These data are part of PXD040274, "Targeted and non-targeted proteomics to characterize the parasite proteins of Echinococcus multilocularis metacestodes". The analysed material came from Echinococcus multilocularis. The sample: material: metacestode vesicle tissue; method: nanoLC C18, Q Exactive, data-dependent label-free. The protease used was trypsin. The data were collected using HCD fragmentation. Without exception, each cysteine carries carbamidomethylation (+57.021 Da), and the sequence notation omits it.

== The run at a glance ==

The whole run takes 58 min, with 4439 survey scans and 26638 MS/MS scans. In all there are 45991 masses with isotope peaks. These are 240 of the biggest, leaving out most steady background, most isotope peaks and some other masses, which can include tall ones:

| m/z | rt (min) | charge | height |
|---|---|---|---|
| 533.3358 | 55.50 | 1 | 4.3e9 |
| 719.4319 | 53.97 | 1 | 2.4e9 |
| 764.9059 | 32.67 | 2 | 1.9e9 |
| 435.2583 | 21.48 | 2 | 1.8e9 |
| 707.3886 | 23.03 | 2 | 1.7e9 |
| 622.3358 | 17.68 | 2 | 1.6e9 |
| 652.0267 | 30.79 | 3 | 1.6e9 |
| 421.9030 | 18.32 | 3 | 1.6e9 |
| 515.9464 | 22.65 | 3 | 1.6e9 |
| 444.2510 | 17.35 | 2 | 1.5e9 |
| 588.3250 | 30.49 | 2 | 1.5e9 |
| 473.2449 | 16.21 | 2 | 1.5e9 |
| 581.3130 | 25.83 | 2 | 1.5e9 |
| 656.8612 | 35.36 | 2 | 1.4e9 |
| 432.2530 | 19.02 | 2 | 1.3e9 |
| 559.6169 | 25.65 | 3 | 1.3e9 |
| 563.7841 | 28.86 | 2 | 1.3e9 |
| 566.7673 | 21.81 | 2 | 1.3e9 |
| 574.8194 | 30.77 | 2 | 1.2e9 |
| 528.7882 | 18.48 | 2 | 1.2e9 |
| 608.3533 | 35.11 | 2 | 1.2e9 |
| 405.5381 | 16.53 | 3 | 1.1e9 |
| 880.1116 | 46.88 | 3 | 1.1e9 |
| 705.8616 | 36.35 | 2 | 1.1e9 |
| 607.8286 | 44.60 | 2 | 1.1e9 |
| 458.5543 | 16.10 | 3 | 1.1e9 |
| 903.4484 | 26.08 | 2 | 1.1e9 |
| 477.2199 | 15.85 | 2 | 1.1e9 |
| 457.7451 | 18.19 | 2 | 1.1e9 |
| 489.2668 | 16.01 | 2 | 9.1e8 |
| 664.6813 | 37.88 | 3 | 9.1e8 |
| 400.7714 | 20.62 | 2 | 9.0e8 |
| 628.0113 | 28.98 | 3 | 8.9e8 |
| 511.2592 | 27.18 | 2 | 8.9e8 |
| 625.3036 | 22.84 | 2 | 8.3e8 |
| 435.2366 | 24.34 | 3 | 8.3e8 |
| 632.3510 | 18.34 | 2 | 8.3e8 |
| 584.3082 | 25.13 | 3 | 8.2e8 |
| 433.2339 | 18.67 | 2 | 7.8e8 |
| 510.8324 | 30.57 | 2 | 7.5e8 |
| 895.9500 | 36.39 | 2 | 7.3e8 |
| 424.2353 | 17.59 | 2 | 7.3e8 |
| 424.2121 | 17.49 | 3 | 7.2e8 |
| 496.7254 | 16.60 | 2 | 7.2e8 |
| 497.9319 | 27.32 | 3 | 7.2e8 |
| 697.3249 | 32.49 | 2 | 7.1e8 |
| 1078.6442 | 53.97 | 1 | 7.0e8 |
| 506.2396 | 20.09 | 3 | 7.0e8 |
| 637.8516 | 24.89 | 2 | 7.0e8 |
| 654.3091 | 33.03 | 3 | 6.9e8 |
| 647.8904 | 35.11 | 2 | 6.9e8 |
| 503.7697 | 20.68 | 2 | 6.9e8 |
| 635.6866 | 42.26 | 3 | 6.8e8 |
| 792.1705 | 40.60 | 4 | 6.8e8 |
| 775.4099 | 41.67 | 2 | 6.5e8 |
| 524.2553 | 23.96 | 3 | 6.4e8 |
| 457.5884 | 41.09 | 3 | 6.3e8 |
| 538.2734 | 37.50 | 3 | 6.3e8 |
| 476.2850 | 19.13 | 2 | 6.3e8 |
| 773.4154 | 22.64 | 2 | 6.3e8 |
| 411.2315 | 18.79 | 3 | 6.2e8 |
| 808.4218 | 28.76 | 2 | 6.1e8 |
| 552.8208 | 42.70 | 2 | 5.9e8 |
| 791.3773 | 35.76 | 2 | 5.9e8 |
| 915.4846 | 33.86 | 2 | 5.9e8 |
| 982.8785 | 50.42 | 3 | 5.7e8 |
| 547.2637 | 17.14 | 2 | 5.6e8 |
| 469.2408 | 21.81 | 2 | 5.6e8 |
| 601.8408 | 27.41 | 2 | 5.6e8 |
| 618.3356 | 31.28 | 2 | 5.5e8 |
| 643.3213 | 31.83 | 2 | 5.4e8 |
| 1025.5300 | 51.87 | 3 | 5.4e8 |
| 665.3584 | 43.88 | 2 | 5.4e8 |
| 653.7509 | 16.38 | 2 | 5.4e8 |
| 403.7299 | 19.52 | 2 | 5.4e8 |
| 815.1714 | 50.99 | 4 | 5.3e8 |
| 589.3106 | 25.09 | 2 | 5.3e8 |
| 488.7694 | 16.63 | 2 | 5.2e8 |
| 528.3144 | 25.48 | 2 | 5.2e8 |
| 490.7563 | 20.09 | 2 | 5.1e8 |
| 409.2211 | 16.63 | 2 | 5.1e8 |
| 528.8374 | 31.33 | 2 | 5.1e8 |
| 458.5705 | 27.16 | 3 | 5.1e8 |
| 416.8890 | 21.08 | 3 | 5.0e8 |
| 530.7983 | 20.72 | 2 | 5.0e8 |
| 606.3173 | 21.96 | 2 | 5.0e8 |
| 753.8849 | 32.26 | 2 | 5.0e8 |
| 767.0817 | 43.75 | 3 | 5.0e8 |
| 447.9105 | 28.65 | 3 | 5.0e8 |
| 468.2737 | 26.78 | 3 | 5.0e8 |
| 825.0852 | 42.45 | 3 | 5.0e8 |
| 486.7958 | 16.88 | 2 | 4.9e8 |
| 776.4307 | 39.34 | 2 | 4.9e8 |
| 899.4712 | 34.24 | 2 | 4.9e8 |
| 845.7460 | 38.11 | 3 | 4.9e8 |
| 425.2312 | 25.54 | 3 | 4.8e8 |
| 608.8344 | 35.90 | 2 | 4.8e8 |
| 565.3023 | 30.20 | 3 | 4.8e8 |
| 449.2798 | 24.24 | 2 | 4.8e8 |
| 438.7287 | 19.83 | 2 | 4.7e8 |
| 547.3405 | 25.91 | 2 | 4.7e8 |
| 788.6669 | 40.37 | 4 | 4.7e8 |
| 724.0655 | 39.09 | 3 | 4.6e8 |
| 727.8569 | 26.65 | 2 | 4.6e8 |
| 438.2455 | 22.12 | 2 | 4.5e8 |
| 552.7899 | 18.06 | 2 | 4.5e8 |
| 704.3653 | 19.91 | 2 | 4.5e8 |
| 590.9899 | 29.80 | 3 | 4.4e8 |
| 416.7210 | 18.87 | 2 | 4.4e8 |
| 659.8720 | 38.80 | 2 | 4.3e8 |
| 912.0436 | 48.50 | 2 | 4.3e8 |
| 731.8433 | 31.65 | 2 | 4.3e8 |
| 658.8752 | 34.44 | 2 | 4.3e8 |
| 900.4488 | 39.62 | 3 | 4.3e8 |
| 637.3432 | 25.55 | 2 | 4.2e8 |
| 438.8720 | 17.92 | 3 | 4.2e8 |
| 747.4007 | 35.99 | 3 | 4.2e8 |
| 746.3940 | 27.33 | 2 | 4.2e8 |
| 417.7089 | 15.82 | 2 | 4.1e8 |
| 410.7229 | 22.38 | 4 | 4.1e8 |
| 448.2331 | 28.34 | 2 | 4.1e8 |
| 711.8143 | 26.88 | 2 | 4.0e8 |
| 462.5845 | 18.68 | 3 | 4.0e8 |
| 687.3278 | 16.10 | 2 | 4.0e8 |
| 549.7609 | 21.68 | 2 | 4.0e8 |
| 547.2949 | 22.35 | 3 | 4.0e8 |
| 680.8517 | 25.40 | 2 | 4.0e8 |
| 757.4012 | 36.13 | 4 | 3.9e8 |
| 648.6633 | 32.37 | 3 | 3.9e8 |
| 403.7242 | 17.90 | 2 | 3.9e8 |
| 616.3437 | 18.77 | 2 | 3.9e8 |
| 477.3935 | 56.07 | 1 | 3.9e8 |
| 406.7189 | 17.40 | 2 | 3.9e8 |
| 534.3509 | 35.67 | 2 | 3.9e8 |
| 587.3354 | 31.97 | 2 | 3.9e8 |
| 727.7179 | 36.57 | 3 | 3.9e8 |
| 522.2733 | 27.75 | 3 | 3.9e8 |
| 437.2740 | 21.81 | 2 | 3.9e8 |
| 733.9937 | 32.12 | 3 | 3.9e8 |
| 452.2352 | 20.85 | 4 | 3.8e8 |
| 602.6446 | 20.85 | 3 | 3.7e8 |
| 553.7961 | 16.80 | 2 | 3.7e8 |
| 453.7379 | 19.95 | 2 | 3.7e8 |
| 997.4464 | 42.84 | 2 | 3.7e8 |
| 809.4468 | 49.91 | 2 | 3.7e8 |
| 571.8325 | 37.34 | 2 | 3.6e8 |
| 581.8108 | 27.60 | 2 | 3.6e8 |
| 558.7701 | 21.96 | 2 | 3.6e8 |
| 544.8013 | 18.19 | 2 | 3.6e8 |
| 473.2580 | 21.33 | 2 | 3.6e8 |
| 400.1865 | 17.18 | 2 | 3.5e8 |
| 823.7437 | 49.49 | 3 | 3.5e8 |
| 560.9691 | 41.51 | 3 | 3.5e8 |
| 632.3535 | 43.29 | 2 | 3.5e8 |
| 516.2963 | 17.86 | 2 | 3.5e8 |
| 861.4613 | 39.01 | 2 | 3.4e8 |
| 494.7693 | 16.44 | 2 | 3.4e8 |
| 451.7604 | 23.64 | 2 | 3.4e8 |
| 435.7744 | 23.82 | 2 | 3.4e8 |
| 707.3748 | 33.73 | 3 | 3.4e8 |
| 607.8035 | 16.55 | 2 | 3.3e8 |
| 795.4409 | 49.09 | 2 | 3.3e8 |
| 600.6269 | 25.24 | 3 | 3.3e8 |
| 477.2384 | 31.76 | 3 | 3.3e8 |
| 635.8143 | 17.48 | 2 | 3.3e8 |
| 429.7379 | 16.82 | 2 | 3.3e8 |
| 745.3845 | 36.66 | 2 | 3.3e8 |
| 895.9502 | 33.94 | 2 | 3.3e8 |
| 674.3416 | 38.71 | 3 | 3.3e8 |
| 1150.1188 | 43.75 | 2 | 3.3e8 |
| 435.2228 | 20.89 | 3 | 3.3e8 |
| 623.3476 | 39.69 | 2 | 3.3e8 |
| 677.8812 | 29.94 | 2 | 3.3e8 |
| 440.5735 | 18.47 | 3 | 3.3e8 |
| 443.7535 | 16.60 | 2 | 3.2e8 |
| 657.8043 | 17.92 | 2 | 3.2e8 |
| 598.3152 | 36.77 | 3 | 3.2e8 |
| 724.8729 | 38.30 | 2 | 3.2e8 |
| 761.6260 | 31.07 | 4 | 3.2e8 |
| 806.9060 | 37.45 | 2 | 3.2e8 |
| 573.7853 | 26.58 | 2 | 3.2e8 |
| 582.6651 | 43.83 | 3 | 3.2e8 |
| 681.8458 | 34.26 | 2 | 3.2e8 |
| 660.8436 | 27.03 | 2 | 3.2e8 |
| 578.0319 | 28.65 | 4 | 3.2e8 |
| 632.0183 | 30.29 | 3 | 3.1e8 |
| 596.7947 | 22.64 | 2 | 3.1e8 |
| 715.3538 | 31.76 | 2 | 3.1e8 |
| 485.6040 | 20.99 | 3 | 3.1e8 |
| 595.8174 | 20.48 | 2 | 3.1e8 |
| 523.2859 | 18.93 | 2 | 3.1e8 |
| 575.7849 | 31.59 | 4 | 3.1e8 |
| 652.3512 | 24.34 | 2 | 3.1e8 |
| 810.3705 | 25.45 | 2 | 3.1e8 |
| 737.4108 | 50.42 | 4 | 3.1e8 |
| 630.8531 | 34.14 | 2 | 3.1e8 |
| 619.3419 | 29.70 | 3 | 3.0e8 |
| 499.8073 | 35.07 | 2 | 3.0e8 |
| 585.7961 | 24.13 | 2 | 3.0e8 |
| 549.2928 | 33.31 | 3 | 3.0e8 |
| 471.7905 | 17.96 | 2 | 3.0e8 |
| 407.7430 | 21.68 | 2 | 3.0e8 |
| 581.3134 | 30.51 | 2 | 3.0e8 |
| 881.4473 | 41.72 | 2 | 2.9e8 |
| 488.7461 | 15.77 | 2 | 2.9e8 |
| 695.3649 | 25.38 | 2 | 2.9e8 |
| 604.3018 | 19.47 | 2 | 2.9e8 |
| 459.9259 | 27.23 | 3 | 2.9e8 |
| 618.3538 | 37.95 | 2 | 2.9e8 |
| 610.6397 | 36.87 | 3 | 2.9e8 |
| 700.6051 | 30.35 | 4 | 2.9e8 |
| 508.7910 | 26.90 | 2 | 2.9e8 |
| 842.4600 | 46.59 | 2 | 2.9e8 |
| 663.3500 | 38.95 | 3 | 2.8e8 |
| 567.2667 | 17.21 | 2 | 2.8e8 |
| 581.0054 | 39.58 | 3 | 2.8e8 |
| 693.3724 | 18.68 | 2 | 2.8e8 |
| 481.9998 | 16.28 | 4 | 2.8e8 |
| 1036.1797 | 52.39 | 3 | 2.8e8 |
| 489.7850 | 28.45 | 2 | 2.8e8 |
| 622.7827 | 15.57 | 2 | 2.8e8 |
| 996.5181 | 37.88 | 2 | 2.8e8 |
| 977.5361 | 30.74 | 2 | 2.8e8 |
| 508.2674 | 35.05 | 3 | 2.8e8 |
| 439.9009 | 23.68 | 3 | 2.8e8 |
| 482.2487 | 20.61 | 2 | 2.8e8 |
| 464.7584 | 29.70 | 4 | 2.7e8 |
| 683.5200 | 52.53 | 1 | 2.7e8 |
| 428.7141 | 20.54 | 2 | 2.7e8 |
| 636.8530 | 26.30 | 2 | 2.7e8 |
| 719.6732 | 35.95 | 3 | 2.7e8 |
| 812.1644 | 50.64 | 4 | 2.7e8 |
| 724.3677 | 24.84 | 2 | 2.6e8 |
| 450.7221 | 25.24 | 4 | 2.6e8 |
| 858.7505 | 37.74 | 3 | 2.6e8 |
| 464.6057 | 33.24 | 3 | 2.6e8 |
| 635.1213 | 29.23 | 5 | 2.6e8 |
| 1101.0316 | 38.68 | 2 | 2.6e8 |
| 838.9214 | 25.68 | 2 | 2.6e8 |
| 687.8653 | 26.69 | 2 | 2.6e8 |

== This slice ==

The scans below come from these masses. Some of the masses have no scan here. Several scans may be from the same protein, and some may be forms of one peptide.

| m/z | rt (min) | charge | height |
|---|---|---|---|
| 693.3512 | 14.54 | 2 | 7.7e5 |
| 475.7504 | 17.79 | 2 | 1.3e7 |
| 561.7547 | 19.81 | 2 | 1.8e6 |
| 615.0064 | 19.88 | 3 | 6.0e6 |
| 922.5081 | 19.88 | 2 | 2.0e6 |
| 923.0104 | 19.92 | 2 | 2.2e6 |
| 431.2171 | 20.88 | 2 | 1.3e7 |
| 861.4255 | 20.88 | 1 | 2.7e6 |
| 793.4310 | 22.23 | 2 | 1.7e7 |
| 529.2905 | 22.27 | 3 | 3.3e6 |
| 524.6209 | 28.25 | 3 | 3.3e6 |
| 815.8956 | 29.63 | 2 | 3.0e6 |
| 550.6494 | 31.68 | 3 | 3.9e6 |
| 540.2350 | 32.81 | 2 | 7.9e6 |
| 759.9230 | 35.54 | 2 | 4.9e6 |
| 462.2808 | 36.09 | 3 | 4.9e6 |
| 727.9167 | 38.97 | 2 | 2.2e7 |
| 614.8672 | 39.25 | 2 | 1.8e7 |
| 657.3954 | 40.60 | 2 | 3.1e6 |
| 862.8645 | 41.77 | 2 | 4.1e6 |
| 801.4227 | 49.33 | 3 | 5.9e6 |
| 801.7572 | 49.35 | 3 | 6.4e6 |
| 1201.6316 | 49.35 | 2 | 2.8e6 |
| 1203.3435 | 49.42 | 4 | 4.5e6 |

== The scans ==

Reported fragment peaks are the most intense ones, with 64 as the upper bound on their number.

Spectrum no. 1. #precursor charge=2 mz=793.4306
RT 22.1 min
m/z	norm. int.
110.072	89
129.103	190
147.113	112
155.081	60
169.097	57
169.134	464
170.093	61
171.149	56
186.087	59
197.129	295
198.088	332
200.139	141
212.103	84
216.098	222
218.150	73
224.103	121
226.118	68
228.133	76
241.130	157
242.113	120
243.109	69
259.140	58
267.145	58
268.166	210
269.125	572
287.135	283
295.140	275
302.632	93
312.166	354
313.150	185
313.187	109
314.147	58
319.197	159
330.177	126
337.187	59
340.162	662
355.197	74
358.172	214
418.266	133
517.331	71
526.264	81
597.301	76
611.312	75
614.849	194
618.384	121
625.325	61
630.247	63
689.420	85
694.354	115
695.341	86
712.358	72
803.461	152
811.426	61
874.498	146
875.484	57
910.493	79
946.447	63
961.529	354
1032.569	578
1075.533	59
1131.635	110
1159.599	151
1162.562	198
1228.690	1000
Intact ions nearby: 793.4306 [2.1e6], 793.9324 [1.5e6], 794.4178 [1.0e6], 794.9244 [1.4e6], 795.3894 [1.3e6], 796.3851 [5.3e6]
Fragment ions: {"147.113": "y1 +K", "218.150": "y2 +A", "319.197": "y3 +T", "418.266": "y4 +V", "517.331": "y5 +V", "618.384": "y6 +T", "689.420": "y7 +A", "803.461": "y8 +N", "874.498": "y9 +A", "961.529": "y10 +S", "1032.569": "y11 +A", "1131.635": "y12 +V", "1228.690": "y13 +P", "614.849": "y13^2", "216.098": "b3 +GGT", "287.135": "b4 +A", "358.172": "b5 +A", "625.325": "b8 +PVA", "712.358": "b9 +S", "129.103": "y1-H2O", "200.139": "y2-H2O", "198.088": "b3-H2O", "269.125": "b4-H2O", "340.162": "b5-H2O", "694.354": "b9-H2O", "259.140": "a4", "330.177": "a5", "169.097": "internal AP", "169.134": "internal PV-CO", "186.087": "internal AN", "197.129": "internal PV", "268.166": "internal APV", "355.197": "internal PVAS"}
Shortlist:
1) GGTAAPVASANATVVTAK [99%]

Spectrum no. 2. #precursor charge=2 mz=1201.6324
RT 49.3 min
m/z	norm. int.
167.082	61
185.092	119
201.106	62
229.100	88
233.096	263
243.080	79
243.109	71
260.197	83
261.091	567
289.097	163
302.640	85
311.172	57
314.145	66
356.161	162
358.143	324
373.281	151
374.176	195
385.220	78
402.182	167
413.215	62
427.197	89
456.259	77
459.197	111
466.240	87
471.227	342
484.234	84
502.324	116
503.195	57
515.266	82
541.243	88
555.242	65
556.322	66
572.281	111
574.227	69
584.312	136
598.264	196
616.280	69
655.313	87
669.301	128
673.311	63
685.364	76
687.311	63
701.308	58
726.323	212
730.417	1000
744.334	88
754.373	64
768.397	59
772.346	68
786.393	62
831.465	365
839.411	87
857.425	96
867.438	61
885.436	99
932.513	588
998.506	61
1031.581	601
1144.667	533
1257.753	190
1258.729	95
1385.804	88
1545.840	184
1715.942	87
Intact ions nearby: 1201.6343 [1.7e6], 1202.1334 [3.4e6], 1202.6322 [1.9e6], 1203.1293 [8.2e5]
Fragment ions: {"260.197": "y2 +LK", "373.281": "y3 +L", "502.324": "y4 +E", "730.417": "y6 +PM", "831.465": "y7 +T", "932.513": "y8 +T", "1031.581": "y9 +V", "1144.667": "y10 +I", "1257.753": "y11 +I", "1385.804": "y12 +Q", "1545.840": "y13 +C", "1715.942": "y15 +GL", "261.091": "b2 +EM", "374.176": "b3 +I", "616.280": "b7", "687.311": "b8 +A", "744.334": "b9 +G", "857.425": "b10 +L", "243.080": "b2-H2O", "356.161": "b3-H2O", "427.197": "b4-H2O", "541.243": "b6-H2O", "598.264": "b7-H2O", "669.301": "b8-H2O", "726.323": "b9-H2O", "839.411": "b10-H2O", "233.096": "a2", "201.106": "internal PM-CO", "229.100": "internal PM", "243.109": "internal AGGG", "289.097": "internal CQ", "358.143": "internal PME", "402.182": "internal LCQ", "471.227": "internal PMEL", "515.266": "internal LCQI", "584.312": "internal PMELL"}
Shortlist:
1) EMIAGGGAGLCQIIVTTPMELLK [99%]

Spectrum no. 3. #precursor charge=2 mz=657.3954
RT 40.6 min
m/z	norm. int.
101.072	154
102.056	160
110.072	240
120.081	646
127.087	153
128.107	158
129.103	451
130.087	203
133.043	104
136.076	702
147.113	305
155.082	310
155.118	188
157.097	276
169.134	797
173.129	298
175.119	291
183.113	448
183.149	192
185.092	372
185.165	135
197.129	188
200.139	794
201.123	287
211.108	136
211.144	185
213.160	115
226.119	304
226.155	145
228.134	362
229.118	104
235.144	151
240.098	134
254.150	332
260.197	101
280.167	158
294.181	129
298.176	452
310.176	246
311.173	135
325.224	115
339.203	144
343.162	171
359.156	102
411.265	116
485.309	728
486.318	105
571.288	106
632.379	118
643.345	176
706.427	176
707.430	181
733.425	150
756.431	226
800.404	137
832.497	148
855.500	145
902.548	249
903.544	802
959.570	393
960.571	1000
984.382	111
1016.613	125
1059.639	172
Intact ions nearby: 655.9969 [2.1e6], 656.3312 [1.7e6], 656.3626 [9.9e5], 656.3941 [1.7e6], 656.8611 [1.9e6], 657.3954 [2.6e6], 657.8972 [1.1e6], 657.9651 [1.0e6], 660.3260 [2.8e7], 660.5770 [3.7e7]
Fragment ions: {"147.113": "y1 +K", "260.197": "y2 +I", "485.309": "y4 +PQ", "632.379": "y5 +F", "733.425": "y6 +T", "832.497": "y7 +V", "1016.613": "y9 +LA", "185.092": "b2 +SP", "298.176": "b3 +L", "411.265": "b4 +L", "129.103": "y1-H2O", "130.087": "y1-NH3", "280.167": "b3-H2O", "157.097": "a2", "339.203": "internal PQI", "101.072": "immonium Q", "120.081": "immonium F"}
Shortlist:
1) SPLLAVTFPQIK [99%]

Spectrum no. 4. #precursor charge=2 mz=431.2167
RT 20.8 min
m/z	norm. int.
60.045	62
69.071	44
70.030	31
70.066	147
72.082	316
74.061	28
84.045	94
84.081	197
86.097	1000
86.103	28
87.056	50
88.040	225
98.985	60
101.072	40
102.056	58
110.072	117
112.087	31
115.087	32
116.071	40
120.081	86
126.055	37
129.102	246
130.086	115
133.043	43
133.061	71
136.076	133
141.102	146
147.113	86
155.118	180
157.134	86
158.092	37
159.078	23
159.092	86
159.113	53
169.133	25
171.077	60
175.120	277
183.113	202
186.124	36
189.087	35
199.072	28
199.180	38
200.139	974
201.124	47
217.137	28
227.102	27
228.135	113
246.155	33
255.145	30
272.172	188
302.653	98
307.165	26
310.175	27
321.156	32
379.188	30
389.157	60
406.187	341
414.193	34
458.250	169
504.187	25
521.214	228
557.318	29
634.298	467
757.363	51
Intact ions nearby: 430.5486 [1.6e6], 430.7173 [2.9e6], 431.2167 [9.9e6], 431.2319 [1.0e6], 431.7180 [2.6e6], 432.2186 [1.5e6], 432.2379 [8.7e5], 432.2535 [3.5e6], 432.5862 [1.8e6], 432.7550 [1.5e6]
Fragment ions: {"175.120": "y1 +R", "246.155": "y2 +A", "406.187": "y3 +C", "521.214": "y4 +D", "634.298": "y5 +L", "228.135": "b2 +NI", "158.092": "y1-NH3", "389.157": "y3-NH3", "504.187": "y4-NH3", "87.056": "a1", "200.139": "a2", "86.097": "immonium L/I", "88.040": "immonium D", "112.087": "immonium R-NH3", "133.043": "immonium C(cam)"}
Shortlist:
1) NILDCAR [99%]

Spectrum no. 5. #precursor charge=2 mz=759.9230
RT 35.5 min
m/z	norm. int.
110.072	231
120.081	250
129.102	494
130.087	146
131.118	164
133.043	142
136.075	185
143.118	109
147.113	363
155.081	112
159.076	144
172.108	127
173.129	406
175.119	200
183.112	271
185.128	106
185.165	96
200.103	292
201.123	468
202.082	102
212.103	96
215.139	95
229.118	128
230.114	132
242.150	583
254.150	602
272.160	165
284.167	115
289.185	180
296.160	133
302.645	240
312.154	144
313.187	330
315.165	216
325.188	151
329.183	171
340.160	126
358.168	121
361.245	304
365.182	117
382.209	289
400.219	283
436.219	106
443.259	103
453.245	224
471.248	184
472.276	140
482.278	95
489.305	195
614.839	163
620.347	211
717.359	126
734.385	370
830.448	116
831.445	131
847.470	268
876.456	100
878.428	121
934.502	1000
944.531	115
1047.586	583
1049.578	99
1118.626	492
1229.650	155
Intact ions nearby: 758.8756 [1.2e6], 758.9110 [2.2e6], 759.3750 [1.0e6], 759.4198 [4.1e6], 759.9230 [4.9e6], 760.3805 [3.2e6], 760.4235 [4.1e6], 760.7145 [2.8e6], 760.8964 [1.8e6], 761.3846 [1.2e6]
Fragment ions: {"147.113": "y1 +K", "361.245": "y3 +TL", "489.305": "y4 +Q", "620.347": "y5 +M", "734.385": "y6 +N", "847.470": "y7 +L", "934.502": "y8 +S", "1047.586": "y9 +I", "1118.626": "y10 +A", "159.076": "b2 +AS", "272.160": "b3 +I", "400.219": "b4 +Q", "129.102": "y1-H2O", "130.087": "y1-NH3", "472.276": "y4-NH3", "717.359": "y6-NH3", "830.448": "y7-NH3", "1229.650": "y11-NH3", "614.839": "y11-H2O^2", "254.150": "b3-H2O", "382.209": "b4-H2O", "453.245": "b5-H2O", "172.108": "internal QA-CO", "173.129": "internal SI-CO", "183.112": "internal SI-H2O", "185.128": "internal AI", "200.103": "internal QA", "201.123": "internal SI", "212.103": "internal QT-H2O", "215.139": "internal TL", "230.114": "internal QT", "242.150": "internal IQ", "313.187": "internal IQA", "315.165": "internal SLN", "329.183": "internal SIQ", "831.445": "y7-NH3 13C"}
Shortlist:
1) ASIQAISLNMQTLK with an M+1 precursor [99%]

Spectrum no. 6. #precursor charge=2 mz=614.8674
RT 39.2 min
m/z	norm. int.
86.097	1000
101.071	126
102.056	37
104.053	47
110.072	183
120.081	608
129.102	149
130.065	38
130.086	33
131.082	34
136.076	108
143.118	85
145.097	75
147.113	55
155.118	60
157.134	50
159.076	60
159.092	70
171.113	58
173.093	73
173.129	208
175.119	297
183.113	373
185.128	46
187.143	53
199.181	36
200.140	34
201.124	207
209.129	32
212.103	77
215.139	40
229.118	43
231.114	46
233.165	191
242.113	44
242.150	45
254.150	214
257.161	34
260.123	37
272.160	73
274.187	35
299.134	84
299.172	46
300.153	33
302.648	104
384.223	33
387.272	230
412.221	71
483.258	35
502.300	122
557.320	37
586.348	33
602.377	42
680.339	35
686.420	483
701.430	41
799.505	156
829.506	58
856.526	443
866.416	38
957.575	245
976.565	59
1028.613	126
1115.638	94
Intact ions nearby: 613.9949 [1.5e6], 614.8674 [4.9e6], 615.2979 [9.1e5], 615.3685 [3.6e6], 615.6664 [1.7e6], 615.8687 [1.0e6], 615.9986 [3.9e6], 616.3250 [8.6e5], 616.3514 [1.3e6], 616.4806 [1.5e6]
Fragment ions: {"175.119": "y1 +R", "274.187": "y2 +V", "387.272": "y3 +L", "502.300": "y4 +D", "686.420": "y6 +AL", "799.505": "y7 +L", "856.526": "y8 +G", "957.575": "y9 +T", "1028.613": "y10 +A", "1115.638": "y11 +S", "201.124": "b2 +LS", "272.160": "b3 +A", "257.161": "y2-NH3", "183.113": "b2-H2O", "254.150": "b3-H2O", "412.221": "b5-H2O", "173.129": "a2", "131.082": "internal SA-CO", "143.118": "internal GL-CO", "145.097": "internal AT-CO", "157.134": "internal LA-CO", "159.076": "internal SA", "171.113": "internal GL", "173.093": "internal AT", "185.128": "internal LA", "229.118": "internal LD", "242.113": "internal SAT-H2O", "242.150": "internal GLA", "260.123": "internal SAT", "300.153": "internal ALD", "86.097": "immonium L/I"}
Shortlist:
1) LSATGLALDLVR [99%]

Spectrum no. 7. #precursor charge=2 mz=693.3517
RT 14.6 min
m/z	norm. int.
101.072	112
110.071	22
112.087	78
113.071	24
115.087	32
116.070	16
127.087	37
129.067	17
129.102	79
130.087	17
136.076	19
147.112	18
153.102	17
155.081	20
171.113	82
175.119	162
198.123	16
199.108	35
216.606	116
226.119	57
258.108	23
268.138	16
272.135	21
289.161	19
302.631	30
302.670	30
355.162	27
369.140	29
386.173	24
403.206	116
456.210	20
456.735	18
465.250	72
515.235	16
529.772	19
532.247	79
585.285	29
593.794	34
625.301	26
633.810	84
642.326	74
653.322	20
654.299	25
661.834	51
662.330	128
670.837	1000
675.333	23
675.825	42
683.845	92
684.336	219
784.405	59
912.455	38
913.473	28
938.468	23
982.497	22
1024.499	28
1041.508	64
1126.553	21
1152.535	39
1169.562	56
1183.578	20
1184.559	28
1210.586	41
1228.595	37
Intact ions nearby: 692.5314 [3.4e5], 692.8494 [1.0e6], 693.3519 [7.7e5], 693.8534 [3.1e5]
Fragment ions: {"175.119": "y1 +R", "289.161": "y2 +N", "403.206": "y3 +N", "532.247": "y4 +E", "465.250": "y7^2 +QLR", "529.772": "y8^2 +E", "593.794": "y9^2 +Q", "642.326": "y10^2 +P", "199.108": "b2 +TP", "456.210": "b4 +QE", "982.497": "b8", "1210.586": "b10 +NN", "272.135": "y2-NH3", "386.173": "y3-NH3", "784.405": "y6-NH3", "912.455": "y7-NH3", "456.735": "y7-NH3^2", "1041.508": "y8-NH3", "1169.562": "y9-NH3", "585.285": "y9-NH3^2", "633.810": "y10-NH3^2", "171.113": "a2", "683.845": "precursor-H2O^2", "684.336": "precursor-NH3^2", "355.162": "internal PQE", "101.072": "immonium Q", "112.087": "immonium R-NH3"}
Shortlist:
1) TPQEQLRENNR with an M+1 precursor [99%]

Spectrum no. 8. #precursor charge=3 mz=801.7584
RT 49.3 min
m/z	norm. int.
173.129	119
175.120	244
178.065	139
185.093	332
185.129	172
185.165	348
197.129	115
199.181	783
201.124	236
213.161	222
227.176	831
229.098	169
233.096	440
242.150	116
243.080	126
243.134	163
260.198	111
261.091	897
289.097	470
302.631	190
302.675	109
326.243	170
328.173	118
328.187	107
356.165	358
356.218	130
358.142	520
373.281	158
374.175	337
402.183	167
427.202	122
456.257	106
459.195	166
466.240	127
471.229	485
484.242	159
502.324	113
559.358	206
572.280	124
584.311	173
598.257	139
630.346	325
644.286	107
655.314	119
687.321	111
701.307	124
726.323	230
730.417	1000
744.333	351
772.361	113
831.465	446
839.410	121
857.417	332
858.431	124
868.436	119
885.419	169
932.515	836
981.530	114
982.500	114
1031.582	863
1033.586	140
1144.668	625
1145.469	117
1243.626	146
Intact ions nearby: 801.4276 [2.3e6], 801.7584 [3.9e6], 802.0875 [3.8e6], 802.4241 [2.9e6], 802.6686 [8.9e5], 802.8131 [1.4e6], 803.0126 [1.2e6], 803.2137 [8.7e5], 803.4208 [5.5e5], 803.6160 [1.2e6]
Fragment ions: {"260.198": "y2 +LK", "373.281": "y3 +L", "502.324": "y4 +E", "730.417": "y6 +PM", "831.465": "y7 +T", "932.515": "y8 +T", "1031.582": "y9 +V", "1144.668": "y10 +I", "261.091": "b2 +EM", "374.175": "b3 +I", "744.333": "b9", "857.417": "b10 +L", "243.080": "b2-H2O", "356.165": "b3-H2O", "427.202": "b4-H2O", "726.323": "b9-H2O", "839.410": "b10-H2O", "233.096": "a2", "173.129": "internal VT-CO", "185.129": "internal IA", "185.165": "internal IV-CO", "199.181": "internal II-CO", "201.124": "internal VT", "213.161": "internal IV", "227.176": "internal II", "242.150": "internal QI", "243.134": "internal EL", "289.097": "internal CQ", "326.243": "internal IIV", "356.218": "internal ELL", "358.142": "internal PME", "402.183": "internal LCQ", "471.229": "internal PMEL", "584.311": "internal PMELL"}
Shortlist:
1) EMIAGGGAGLCQIIVTTPMELLK with an M+1 precursor [99%]

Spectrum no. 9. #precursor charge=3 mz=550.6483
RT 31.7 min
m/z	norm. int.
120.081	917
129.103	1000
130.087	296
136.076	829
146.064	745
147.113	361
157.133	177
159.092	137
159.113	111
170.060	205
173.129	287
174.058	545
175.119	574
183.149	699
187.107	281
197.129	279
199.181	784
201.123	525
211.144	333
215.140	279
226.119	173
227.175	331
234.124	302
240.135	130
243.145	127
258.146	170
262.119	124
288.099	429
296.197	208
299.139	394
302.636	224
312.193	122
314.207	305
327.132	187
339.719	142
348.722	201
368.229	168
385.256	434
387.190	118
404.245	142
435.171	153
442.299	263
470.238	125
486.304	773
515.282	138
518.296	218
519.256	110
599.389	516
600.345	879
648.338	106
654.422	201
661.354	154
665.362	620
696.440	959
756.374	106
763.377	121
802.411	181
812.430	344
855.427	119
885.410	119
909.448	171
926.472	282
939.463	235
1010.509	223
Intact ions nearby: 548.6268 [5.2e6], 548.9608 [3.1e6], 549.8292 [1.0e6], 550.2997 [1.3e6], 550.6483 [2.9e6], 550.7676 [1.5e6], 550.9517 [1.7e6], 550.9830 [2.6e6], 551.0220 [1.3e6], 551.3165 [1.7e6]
Fragment ions: {"175.119": "y1 +R", "385.256": "y3 +PI", "486.304": "y4 +T", "599.389": "y5 +L", "696.440": "y6 +P", "348.722": "y6^2", "404.245": "y11^3", "327.132": "b2 +YY", "855.427": "b7", "368.229": "y3-NH3", "339.719": "y6-H2O^2", "299.139": "a2", "312.193": "internal PLT", "387.190": "internal TEGV", "136.076": "immonium Y"}
Shortlist:
1) YYLKTEGVPLTPIR [99%]

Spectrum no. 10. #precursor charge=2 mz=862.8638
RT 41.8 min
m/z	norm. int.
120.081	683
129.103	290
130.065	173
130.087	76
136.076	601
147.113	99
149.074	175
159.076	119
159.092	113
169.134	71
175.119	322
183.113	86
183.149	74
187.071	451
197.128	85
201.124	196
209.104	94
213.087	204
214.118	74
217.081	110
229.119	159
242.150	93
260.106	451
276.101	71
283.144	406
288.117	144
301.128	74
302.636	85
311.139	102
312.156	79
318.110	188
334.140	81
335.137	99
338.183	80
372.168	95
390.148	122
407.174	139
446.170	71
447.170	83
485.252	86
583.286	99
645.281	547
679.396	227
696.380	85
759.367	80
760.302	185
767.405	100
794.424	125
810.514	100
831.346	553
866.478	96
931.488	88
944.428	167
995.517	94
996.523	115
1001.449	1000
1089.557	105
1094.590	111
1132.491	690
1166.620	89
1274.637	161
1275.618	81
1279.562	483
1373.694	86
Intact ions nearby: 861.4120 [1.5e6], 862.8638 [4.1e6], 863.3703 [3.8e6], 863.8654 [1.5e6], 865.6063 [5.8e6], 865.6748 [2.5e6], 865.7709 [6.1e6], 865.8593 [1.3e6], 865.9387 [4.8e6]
Fragment ions: {"175.119": "y1 +R", "338.183": "y2 +Y", "485.252": "y3 +F", "645.281": "y4 +C", "760.302": "y5 +D", "831.346": "y6 +A", "944.428": "y7 +I", "1001.449": "y8 +G", "1132.491": "y9 +M", "1279.562": "y10 +F", "187.071": "b2 +GE", "318.110": "b3 +M", "446.170": "b4 +Q", "159.076": "a2", "242.150": "internal GIA", "260.106": "internal MQ", "283.144": "internal FY-CO", "311.139": "internal FY", "407.174": "internal MQF", "120.081": "immonium F", "136.076": "immonium Y"}
Shortlist:
1) GEMQFMGIADCFYR [99%]
Probably co-isolated: EVVTEAVEVAISTGYR/2 at m/z 861.95, with b2 229.119, y5 583.286, y7 767.405, y8 866.478, y9 995.517, y10 1094.590

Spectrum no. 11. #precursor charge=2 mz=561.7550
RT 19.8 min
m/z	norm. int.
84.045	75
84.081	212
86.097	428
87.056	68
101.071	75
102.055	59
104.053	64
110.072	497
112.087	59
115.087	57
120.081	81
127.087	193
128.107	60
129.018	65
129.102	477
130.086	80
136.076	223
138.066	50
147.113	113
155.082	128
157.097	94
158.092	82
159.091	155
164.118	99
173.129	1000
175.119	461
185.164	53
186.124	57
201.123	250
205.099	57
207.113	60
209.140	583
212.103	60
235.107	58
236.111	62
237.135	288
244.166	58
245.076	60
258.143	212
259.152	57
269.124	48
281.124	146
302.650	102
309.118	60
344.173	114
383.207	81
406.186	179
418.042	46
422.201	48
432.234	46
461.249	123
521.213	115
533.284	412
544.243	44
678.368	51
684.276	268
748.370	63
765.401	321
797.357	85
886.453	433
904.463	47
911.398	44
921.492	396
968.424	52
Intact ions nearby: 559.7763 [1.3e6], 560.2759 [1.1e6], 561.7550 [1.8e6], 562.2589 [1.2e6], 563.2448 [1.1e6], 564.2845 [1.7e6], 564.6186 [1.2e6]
Fragment ions: {"175.119": "y1 +R", "406.186": "y3 +AC", "521.213": "y4 +D", "684.276": "y5 +Y", "797.357": "y6 +L", "911.398": "y7 +N", "968.424": "y8 +G", "155.082": "b2 +GP", "212.103": "b3 +G", "158.092": "y1-NH3", "309.118": "b4-NH3", "422.201": "b5-NH3", "127.087": "a2", "269.124": "internal PGN", "86.097": "immonium L/I", "87.056": "immonium N", "112.087": "immonium R-NH3", "136.076": "immonium Y"}
Shortlist:
1) GPGNLYDACR [99%]

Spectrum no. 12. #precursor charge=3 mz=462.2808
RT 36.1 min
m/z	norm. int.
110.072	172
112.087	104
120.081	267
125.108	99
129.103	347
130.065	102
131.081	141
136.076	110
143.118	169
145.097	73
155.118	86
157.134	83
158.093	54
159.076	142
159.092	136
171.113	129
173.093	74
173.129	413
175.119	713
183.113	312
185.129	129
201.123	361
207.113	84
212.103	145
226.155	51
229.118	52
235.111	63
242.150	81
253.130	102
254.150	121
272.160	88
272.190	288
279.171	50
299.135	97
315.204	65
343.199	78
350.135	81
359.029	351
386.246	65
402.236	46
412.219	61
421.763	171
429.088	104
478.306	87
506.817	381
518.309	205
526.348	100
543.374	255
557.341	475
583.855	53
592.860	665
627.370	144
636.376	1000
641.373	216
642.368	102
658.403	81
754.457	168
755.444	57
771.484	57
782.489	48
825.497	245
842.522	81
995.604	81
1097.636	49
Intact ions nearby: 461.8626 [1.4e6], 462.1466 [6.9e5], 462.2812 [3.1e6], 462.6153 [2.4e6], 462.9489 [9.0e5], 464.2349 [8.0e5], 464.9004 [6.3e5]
Fragment ions: none made
Shortlist: not identified

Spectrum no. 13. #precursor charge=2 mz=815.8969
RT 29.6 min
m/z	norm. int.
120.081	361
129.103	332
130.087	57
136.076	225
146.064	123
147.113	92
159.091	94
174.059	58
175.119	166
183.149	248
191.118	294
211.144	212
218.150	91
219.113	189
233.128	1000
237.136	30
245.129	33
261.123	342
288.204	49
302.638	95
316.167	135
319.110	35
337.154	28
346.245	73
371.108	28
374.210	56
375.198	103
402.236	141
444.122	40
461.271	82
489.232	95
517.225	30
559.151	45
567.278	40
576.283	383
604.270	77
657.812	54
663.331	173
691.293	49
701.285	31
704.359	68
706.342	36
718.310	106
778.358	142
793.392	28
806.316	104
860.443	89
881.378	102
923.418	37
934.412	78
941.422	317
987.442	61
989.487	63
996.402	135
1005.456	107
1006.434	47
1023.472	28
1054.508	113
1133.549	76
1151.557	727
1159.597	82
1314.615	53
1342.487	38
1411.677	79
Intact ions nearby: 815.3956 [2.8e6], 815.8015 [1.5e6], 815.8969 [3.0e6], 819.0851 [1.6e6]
Fragment ions: {"147.113": "y1 +K", "218.150": "y2 +A", "346.245": "y3 +K", "461.271": "y4 +D", "663.331": "y6 +SD", "778.358": "y7 +D", "941.422": "y8 +Y", "1151.557": "y10 +PL", "1314.615": "y11 +Y", "657.812": "y11^2", "1411.677": "y12 +P", "706.342": "y12^2", "219.113": "b2 +AF", "316.167": "b3 +P", "576.283": "b5 +YP", "129.103": "y1-H2O", "130.087": "y1-NH3", "923.418": "y8-H2O", "1133.549": "y10-H2O", "567.278": "y10-H2O^2", "191.118": "a2", "183.149": "internal PL-CO", "211.144": "internal PL", "233.128": "internal PY-CO", "245.129": "internal FP", "261.123": "internal PY", "374.210": "internal YPL", "489.232": "internal PLYD", "691.293": "internal PLYDSD", "120.081": "immonium F", "136.076": "immonium Y"}
Shortlist:
1) AFPYPLYDSDDKAK with an M+1 precursor [99%]

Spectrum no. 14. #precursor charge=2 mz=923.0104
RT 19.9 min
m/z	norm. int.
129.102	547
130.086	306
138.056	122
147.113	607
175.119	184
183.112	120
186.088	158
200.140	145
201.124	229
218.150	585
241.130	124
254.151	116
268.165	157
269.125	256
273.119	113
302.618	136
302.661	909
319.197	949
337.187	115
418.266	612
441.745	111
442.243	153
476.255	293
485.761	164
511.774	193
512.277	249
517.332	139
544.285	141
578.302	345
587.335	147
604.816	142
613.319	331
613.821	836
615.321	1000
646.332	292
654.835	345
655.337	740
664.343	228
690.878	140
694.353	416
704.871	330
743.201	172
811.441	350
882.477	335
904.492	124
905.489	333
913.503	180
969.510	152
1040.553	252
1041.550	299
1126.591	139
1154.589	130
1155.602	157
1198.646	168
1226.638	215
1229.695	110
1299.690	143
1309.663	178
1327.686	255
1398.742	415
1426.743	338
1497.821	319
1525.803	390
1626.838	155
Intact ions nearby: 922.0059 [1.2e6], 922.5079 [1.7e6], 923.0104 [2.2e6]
Fragment ions: {"147.113": "y1 +K", "218.150": "y2 +A", "319.197": "y3 +T", "418.266": "y4 +V", "517.332": "y5 +V", "544.285": "b6", "615.321": "b7 +A", "811.441": "b9 +PV", "882.477": "b10 +A", "441.745": "b10^2", "969.510": "b11 +S", "1040.553": "b12 +A", "1154.589": "b13 +N", "613.319": "b14^2 +A", "129.102": "y1-H2O", "130.086": "y1-NH3", "200.140": "y2-H2O", "201.124": "y2-NH3", "241.130": "b2-NH3", "476.255": "b11-H2O^2", "511.774": "b12-H2O^2", "1309.663": "b15-NH3", "654.835": "b15-H2O^2", "655.337": "b15-NH3^2", "704.871": "b16-NH3^2", "1126.591": "a13", "913.503": "precursor-NH3^2", "186.088": "internal AN", "268.165": "internal APV", "273.119": "internal SAN", "442.243": "b10^2 13C", "512.277": "b12-H2O^2 13C", "613.821": "b14^2 13C", "1041.550": "b12 13C", "1155.602": "b13 13C"}
Shortlist:
1) TRGGTAAPVASANATVVTAK with an M+2 precursor [95%]

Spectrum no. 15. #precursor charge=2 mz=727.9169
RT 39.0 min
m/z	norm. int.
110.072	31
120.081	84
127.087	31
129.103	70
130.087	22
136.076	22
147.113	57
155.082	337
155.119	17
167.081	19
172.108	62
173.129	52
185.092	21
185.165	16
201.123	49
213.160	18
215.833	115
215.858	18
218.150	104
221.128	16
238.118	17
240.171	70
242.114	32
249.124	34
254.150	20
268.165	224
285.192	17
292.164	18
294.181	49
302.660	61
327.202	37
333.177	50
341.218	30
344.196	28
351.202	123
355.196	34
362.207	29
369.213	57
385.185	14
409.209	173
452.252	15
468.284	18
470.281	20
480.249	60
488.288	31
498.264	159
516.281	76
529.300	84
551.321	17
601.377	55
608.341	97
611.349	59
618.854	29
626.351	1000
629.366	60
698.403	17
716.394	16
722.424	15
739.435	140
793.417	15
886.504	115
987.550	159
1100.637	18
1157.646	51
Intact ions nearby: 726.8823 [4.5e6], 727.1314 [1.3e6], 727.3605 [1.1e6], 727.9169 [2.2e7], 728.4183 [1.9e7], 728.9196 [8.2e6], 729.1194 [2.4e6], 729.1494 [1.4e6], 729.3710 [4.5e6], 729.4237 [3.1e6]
Fragment ions: {"147.113": "y1 +K", "218.150": "y2 +A", "333.177": "y3 +D", "529.300": "y5 +PV", "626.351": "y6 +P", "739.435": "y7 +L", "886.504": "y8 +F", "987.550": "y9 +T", "1100.637": "y10 +L", "1157.646": "y11 +G", "201.123": "b2 +LS", "355.196": "b4 +PG", "468.284": "b5 +L", "716.394": "b7 +TF", "129.103": "y1-H2O", "130.087": "y1-NH3", "608.341": "y6-H2O", "618.854": "y12-H2O^2", "551.321": "b6-H2O", "173.129": "a2", "327.202": "a4", "127.087": "internal PG-CO", "155.082": "internal PG", "167.081": "internal SP-H2O", "185.092": "internal SP", "221.128": "internal TF-CO", "242.114": "internal SPG", "249.124": "internal TF", "268.165": "internal PGL", "294.181": "internal PPV", "344.196": "internal LTF-H2O", "362.207": "internal LTF", "369.213": "internal PGLT", "409.209": "internal PPVD", "480.249": "internal PPVDA", "516.281": "internal PGLTF", "629.366": "internal PGLTFL", "120.081": "immonium F"}
Shortlist:
1) LSPGLTFLPPVDAK [99%]

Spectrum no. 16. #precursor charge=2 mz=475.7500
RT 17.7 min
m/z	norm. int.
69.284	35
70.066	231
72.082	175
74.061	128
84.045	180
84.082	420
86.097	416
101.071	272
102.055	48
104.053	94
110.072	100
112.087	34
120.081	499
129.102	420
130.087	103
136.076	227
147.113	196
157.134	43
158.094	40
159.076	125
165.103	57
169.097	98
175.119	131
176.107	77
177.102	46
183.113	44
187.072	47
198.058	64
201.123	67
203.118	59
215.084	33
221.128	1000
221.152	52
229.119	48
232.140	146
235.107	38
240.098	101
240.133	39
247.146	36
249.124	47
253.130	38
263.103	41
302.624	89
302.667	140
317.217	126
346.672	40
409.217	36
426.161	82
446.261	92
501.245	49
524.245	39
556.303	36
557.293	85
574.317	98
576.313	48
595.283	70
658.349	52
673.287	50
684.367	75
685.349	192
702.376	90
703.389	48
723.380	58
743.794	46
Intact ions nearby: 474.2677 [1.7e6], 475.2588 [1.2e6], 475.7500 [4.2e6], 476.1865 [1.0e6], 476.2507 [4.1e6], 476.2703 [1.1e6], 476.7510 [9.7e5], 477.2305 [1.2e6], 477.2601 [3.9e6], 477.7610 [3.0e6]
Fragment ions: {"147.113": "y1 +K", "317.217": "y3 +GL", "446.261": "y4 +E", "574.317": "y5 +Q", "702.376": "y6 +Q", "249.124": "b2 +TF", "129.102": "y1-H2O", "130.087": "y1-NH3", "556.303": "y5-H2O", "557.293": "y5-NH3", "684.367": "y6-H2O", "685.349": "y6-NH3", "673.287": "b6-H2O", "74.061": "a1", "221.128": "a2", "159.076": "internal EG-CO", "187.072": "internal EG", "84.045": "immonium E-H2O", "84.082": "immonium K-NH3", "86.097": "immonium L/I", "101.071": "immonium Q", "102.055": "immonium E", "120.081": "immonium F"}
Shortlist:
1) TFQQEGLK [99%]

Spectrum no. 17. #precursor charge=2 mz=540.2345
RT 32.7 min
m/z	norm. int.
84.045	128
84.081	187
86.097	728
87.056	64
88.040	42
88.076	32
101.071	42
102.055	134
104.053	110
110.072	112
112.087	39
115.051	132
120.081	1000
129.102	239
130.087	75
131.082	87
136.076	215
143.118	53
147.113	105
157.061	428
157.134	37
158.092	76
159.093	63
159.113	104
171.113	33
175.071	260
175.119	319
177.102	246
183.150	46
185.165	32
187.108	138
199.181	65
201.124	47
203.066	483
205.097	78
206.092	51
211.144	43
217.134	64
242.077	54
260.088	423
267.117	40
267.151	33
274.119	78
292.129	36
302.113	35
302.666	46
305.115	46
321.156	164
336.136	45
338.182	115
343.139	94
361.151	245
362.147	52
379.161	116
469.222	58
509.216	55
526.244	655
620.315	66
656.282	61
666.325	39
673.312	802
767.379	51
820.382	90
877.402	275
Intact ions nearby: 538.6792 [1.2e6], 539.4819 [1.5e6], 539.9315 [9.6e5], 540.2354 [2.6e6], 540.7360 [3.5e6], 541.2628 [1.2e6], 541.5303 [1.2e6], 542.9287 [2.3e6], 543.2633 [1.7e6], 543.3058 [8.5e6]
Fragment ions: {"175.119": "y1 +R", "338.182": "y2 +Y", "469.222": "y3 +M", "526.244": "y4 +G", "673.312": "y5 +F", "820.382": "y6 +F", "877.402": "y7 +G", "203.066": "b2 +SD", "260.088": "b3 +G", "158.092": "y1-NH3", "321.156": "y2-NH3", "509.216": "y4-NH3", "656.282": "y5-NH3", "242.077": "b3-H2O", "175.071": "a2", "177.102": "internal GF-CO", "205.097": "internal GF", "336.136": "internal FGM", "88.040": "immonium D", "104.053": "immonium M", "112.087": "immonium R-NH3", "120.081": "immonium F", "136.076": "immonium Y"}
Shortlist:
1) SDGFFGMYR [99%]

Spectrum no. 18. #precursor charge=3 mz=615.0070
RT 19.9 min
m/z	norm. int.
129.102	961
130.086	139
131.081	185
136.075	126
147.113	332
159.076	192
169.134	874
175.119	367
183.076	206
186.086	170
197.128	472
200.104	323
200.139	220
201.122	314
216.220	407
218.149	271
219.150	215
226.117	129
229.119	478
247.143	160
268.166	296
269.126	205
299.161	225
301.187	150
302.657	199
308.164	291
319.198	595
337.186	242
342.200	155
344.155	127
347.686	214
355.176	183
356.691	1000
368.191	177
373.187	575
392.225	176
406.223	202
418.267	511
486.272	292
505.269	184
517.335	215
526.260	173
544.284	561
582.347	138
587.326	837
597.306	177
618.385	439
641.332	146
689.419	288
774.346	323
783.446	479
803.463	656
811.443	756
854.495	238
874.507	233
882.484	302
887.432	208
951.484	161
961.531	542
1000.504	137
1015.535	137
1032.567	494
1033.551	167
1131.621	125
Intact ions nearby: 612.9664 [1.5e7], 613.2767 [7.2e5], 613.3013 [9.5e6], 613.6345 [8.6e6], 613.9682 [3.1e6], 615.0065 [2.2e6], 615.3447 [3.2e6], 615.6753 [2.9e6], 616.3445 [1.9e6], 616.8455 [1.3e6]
Against scan 1, this peptide measures about 257.15 Da heavier. Shared peaks include that scan's y4, y5, y6, y7, y8, y9, y10 and y11. Moved by the same mass: that scan's b4 to 544.284 (b6 here), b8 to 882.484 (b10 here).
Fragment ions: {"147.113": "y1 +K", "218.149": "y2 +A", "319.198": "y3 +T", "418.267": "y4 +V", "517.335": "y5 +V", "618.385": "y6 +T", "689.419": "y7 +A", "803.463": "y8 +N", "874.507": "y9 +A", "961.531": "y10 +S", "1032.567": "y11 +A", "544.284": "b6", "308.164": "b7^2 +A", "356.691": "b8^2 +P", "811.443": "b9 +V", "406.223": "b9^2", "882.484": "b10 +A", "129.102": "y1-H2O", "130.086": "y1-NH3", "200.139": "y2-H2O", "201.122": "y2-NH3", "301.187": "y3-H2O", "1015.535": "y11-NH3", "355.176": "b4-NH3", "597.306": "b7-H2O", "299.161": "b7-H2O^2", "347.686": "b8-H2O^2", "783.446": "a9", "131.081": "internal GT-CO", "159.076": "internal GT", "169.134": "internal PV-CO", "186.086": "internal AN", "197.128": "internal PV", "268.166": "internal APV", "344.155": "internal ASAN"}
Shortlist:
1) TRGGTAAPVASANATVVTAK [99%]

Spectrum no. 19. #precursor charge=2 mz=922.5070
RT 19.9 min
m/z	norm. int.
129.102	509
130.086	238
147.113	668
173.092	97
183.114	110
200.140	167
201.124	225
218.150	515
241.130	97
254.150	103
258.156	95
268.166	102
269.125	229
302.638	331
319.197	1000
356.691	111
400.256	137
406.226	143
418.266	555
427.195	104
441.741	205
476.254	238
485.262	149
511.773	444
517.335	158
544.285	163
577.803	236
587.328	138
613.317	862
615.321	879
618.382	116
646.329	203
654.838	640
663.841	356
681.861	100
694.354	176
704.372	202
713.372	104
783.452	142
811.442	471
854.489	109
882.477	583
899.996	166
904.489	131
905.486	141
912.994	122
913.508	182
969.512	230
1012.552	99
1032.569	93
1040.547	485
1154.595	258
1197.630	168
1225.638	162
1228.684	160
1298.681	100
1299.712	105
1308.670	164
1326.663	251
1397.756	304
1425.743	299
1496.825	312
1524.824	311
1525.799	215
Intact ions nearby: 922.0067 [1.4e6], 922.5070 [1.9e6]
Fragment ions: {"147.113": "y1 +K", "218.150": "y2 +A", "319.197": "y3 +T", "418.266": "y4 +V", "517.335": "y5 +V", "618.382": "y6 +T", "1032.569": "y11", "1228.684": "y13 +PV", "258.156": "b2 +TR", "544.285": "b6", "615.321": "b7 +A", "811.442": "b9 +PV", "882.477": "b10 +A", "441.741": "b10^2", "969.512": "b11 +S", "485.262": "b11^2", "1040.547": "b12 +A", "1154.595": "b13 +N", "577.803": "b13^2", "1225.638": "b14 +A", "613.317": "b14^2", "663.841": "b15^2 +T", "1425.743": "b16 +V", "713.372": "b16^2", "1524.824": "b17 +V", "129.102": "y1-H2O", "130.086": "y1-NH3", "200.140": "y2-H2O", "201.124": "y2-NH3", "400.256": "y4-H2O", "241.130": "b2-NH3", "476.254": "b11-H2O^2", "511.773": "b12-H2O^2", "1308.670": "b15-H2O", "654.838": "b15-H2O^2", "704.372": "b16-H2O^2", "587.328": "a7", "783.452": "a9", "854.489": "a10", "1012.552": "a12", "1197.630": "a14", "1397.756": "a16", "1496.825": "a17", "912.994": "precursor-H2O^2", "173.092": "internal TA", "268.166": "internal APV"}
Shortlist:
1) TRGGTAAPVASANATVVTAK with an M+1 precursor [99%]

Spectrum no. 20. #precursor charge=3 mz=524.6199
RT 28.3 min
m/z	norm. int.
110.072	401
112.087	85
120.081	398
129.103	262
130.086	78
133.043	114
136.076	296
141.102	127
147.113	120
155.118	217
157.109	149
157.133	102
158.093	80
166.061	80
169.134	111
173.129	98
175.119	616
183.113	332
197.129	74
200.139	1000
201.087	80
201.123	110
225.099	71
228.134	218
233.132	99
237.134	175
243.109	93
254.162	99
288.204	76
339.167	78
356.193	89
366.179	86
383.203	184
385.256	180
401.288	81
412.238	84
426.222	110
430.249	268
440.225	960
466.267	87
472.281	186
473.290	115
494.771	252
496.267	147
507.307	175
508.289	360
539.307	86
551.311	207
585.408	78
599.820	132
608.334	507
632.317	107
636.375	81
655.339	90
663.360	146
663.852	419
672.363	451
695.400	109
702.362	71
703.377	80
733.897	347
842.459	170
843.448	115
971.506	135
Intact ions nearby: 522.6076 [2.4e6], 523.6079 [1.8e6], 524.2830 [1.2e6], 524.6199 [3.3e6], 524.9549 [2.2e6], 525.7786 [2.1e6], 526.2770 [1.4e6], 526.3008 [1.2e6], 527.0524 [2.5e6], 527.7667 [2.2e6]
Fragment ions: {"175.119": "y1 +R", "288.204": "y2 +L", "385.256": "y3 +P", "430.249": "y7^2", "494.771": "y8^2 +E", "551.311": "y9^2 +I", "608.334": "y10^2 +N", "672.363": "y11^2 +Q", "228.134": "b2 +NL", "356.193": "b3 +Q", "157.109": "y1-H2O", "158.093": "y1-NH3", "695.400": "y6-NH3", "842.459": "y7-NH3", "971.506": "y8-NH3", "599.820": "y10-NH3^2", "663.360": "y11-H2O^2", "663.852": "y11-NH3^2", "339.167": "b3-NH3", "200.139": "a2", "243.109": "internal QN", "254.162": "internal RP", "112.087": "immonium R-NH3", "120.081": "immonium F"}
Shortlist:
1) NLQNIEFNGRPLR with an M+1 precursor [90%]

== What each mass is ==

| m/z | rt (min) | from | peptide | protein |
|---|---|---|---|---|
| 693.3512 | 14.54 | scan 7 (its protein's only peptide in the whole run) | TPQEQLRENNR with an M+1 precursor | Charged multivesicular body protein 2a (A0A068YGJ3) (rests on one peptide) |
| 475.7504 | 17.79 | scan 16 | TFQQEGLK | Mitochondrial glutamate carrier 2 (A0A087VYD7) |
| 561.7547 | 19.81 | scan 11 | GPGNLYDACR | Nervana 2 (A0A068YG73) |
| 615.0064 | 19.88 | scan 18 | TRGGTAAPVASANATVVTAK | Mitochondrial glutamate carrier 2 (A0A087VYD7) |
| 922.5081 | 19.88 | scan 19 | TRGGTAAPVASANATVVTAK with an M+1 precursor | Mitochondrial glutamate carrier 2 (A0A087VYD7) |
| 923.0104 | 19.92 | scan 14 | TRGGTAAPVASANATVVTAK with an M+2 precursor | Mitochondrial glutamate carrier 2 (A0A087VYD7) |
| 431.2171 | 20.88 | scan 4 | NILDCAR | Mitochondrial glutamate carrier 2 (A0A087VYD7) |
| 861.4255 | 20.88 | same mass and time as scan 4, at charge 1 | NILDCAR | Mitochondrial glutamate carrier 2 (A0A087VYD7) |
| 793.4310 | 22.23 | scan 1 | GGTAAPVASANATVVTAK | Mitochondrial glutamate carrier 2 (A0A087VYD7) |
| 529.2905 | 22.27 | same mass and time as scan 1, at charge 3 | GGTAAPVASANATVVTAK | Mitochondrial glutamate carrier 2 (A0A087VYD7) |
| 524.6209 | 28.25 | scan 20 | NLQNIEFNGRPLR with an M+1 precursor | - |
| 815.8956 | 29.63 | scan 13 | AFPYPLYDSDDKAK with an M+1 precursor | Nervana 2 (A0A068YG73) |
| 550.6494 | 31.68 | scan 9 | YYLKTEGVPLTPIR | Mitochondrial glutamate carrier 2 (A0A087VYD7) |
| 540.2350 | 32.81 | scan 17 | SDGFFGMYR | Mitochondrial glutamate carrier 2 (A0A087VYD7) |
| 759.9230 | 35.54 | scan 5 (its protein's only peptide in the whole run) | ASIQAISLNMQTLK with an M+1 precursor | Charged multivesicular body protein 2a (A0A068YGJ3) (rests on one peptide) |
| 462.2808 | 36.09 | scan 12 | not assigned | - |
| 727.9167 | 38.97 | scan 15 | LSPGLTFLPPVDAK | Nervana 2 (A0A068YG73) |
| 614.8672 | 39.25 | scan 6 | LSATGLALDLVR | Mitochondrial glutamate carrier 2 (A0A087VYD7) |
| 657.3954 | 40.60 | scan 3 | SPLLAVTFPQIK | Nervana 2 (A0A068YG73) |
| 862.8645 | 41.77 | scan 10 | GEMQFMGIADCFYR | Mitochondrial glutamate carrier 2 (A0A087VYD7) |
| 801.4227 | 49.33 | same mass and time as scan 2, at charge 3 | EMIAGGGAGLCQIIVTTPMELLK | Mitochondrial glutamate carrier 2 (A0A087VYD7) |
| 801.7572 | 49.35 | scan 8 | EMIAGGGAGLCQIIVTTPMELLK with an M+1 precursor | Mitochondrial glutamate carrier 2 (A0A087VYD7) |
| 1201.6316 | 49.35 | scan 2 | EMIAGGGAGLCQIIVTTPMELLK | Mitochondrial glutamate carrier 2 (A0A087VYD7) |
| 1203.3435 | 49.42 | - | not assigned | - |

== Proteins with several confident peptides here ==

- Scans 1, 2, 4, 6, 8, 9, 10, 14, 16, 17, 18 and 19: 9 peptides of Mitochondrial glutamate carrier 2 (EmuJ_000096300, A0A087VYD7). These scans cover residues 41-47, 52-60, 85-121, 130-149, 151-162 and 245-266 of its 307 residues.
- Scans 3, 11, 13 and 15: 4 peptides of Nervana 2 (EmuJ_001129100, A0A068YG73). These scans cover residues 84-97, 100-113, 140-149 and 238-249 of its 279 residues.
- Scans 5 and 7: 2 peptides of Charged multivesicular body protein 2a (EmuJ_000899000, A0A068YGJ3). These scans cover residues 36-46 and 107-120 of its 254 residues.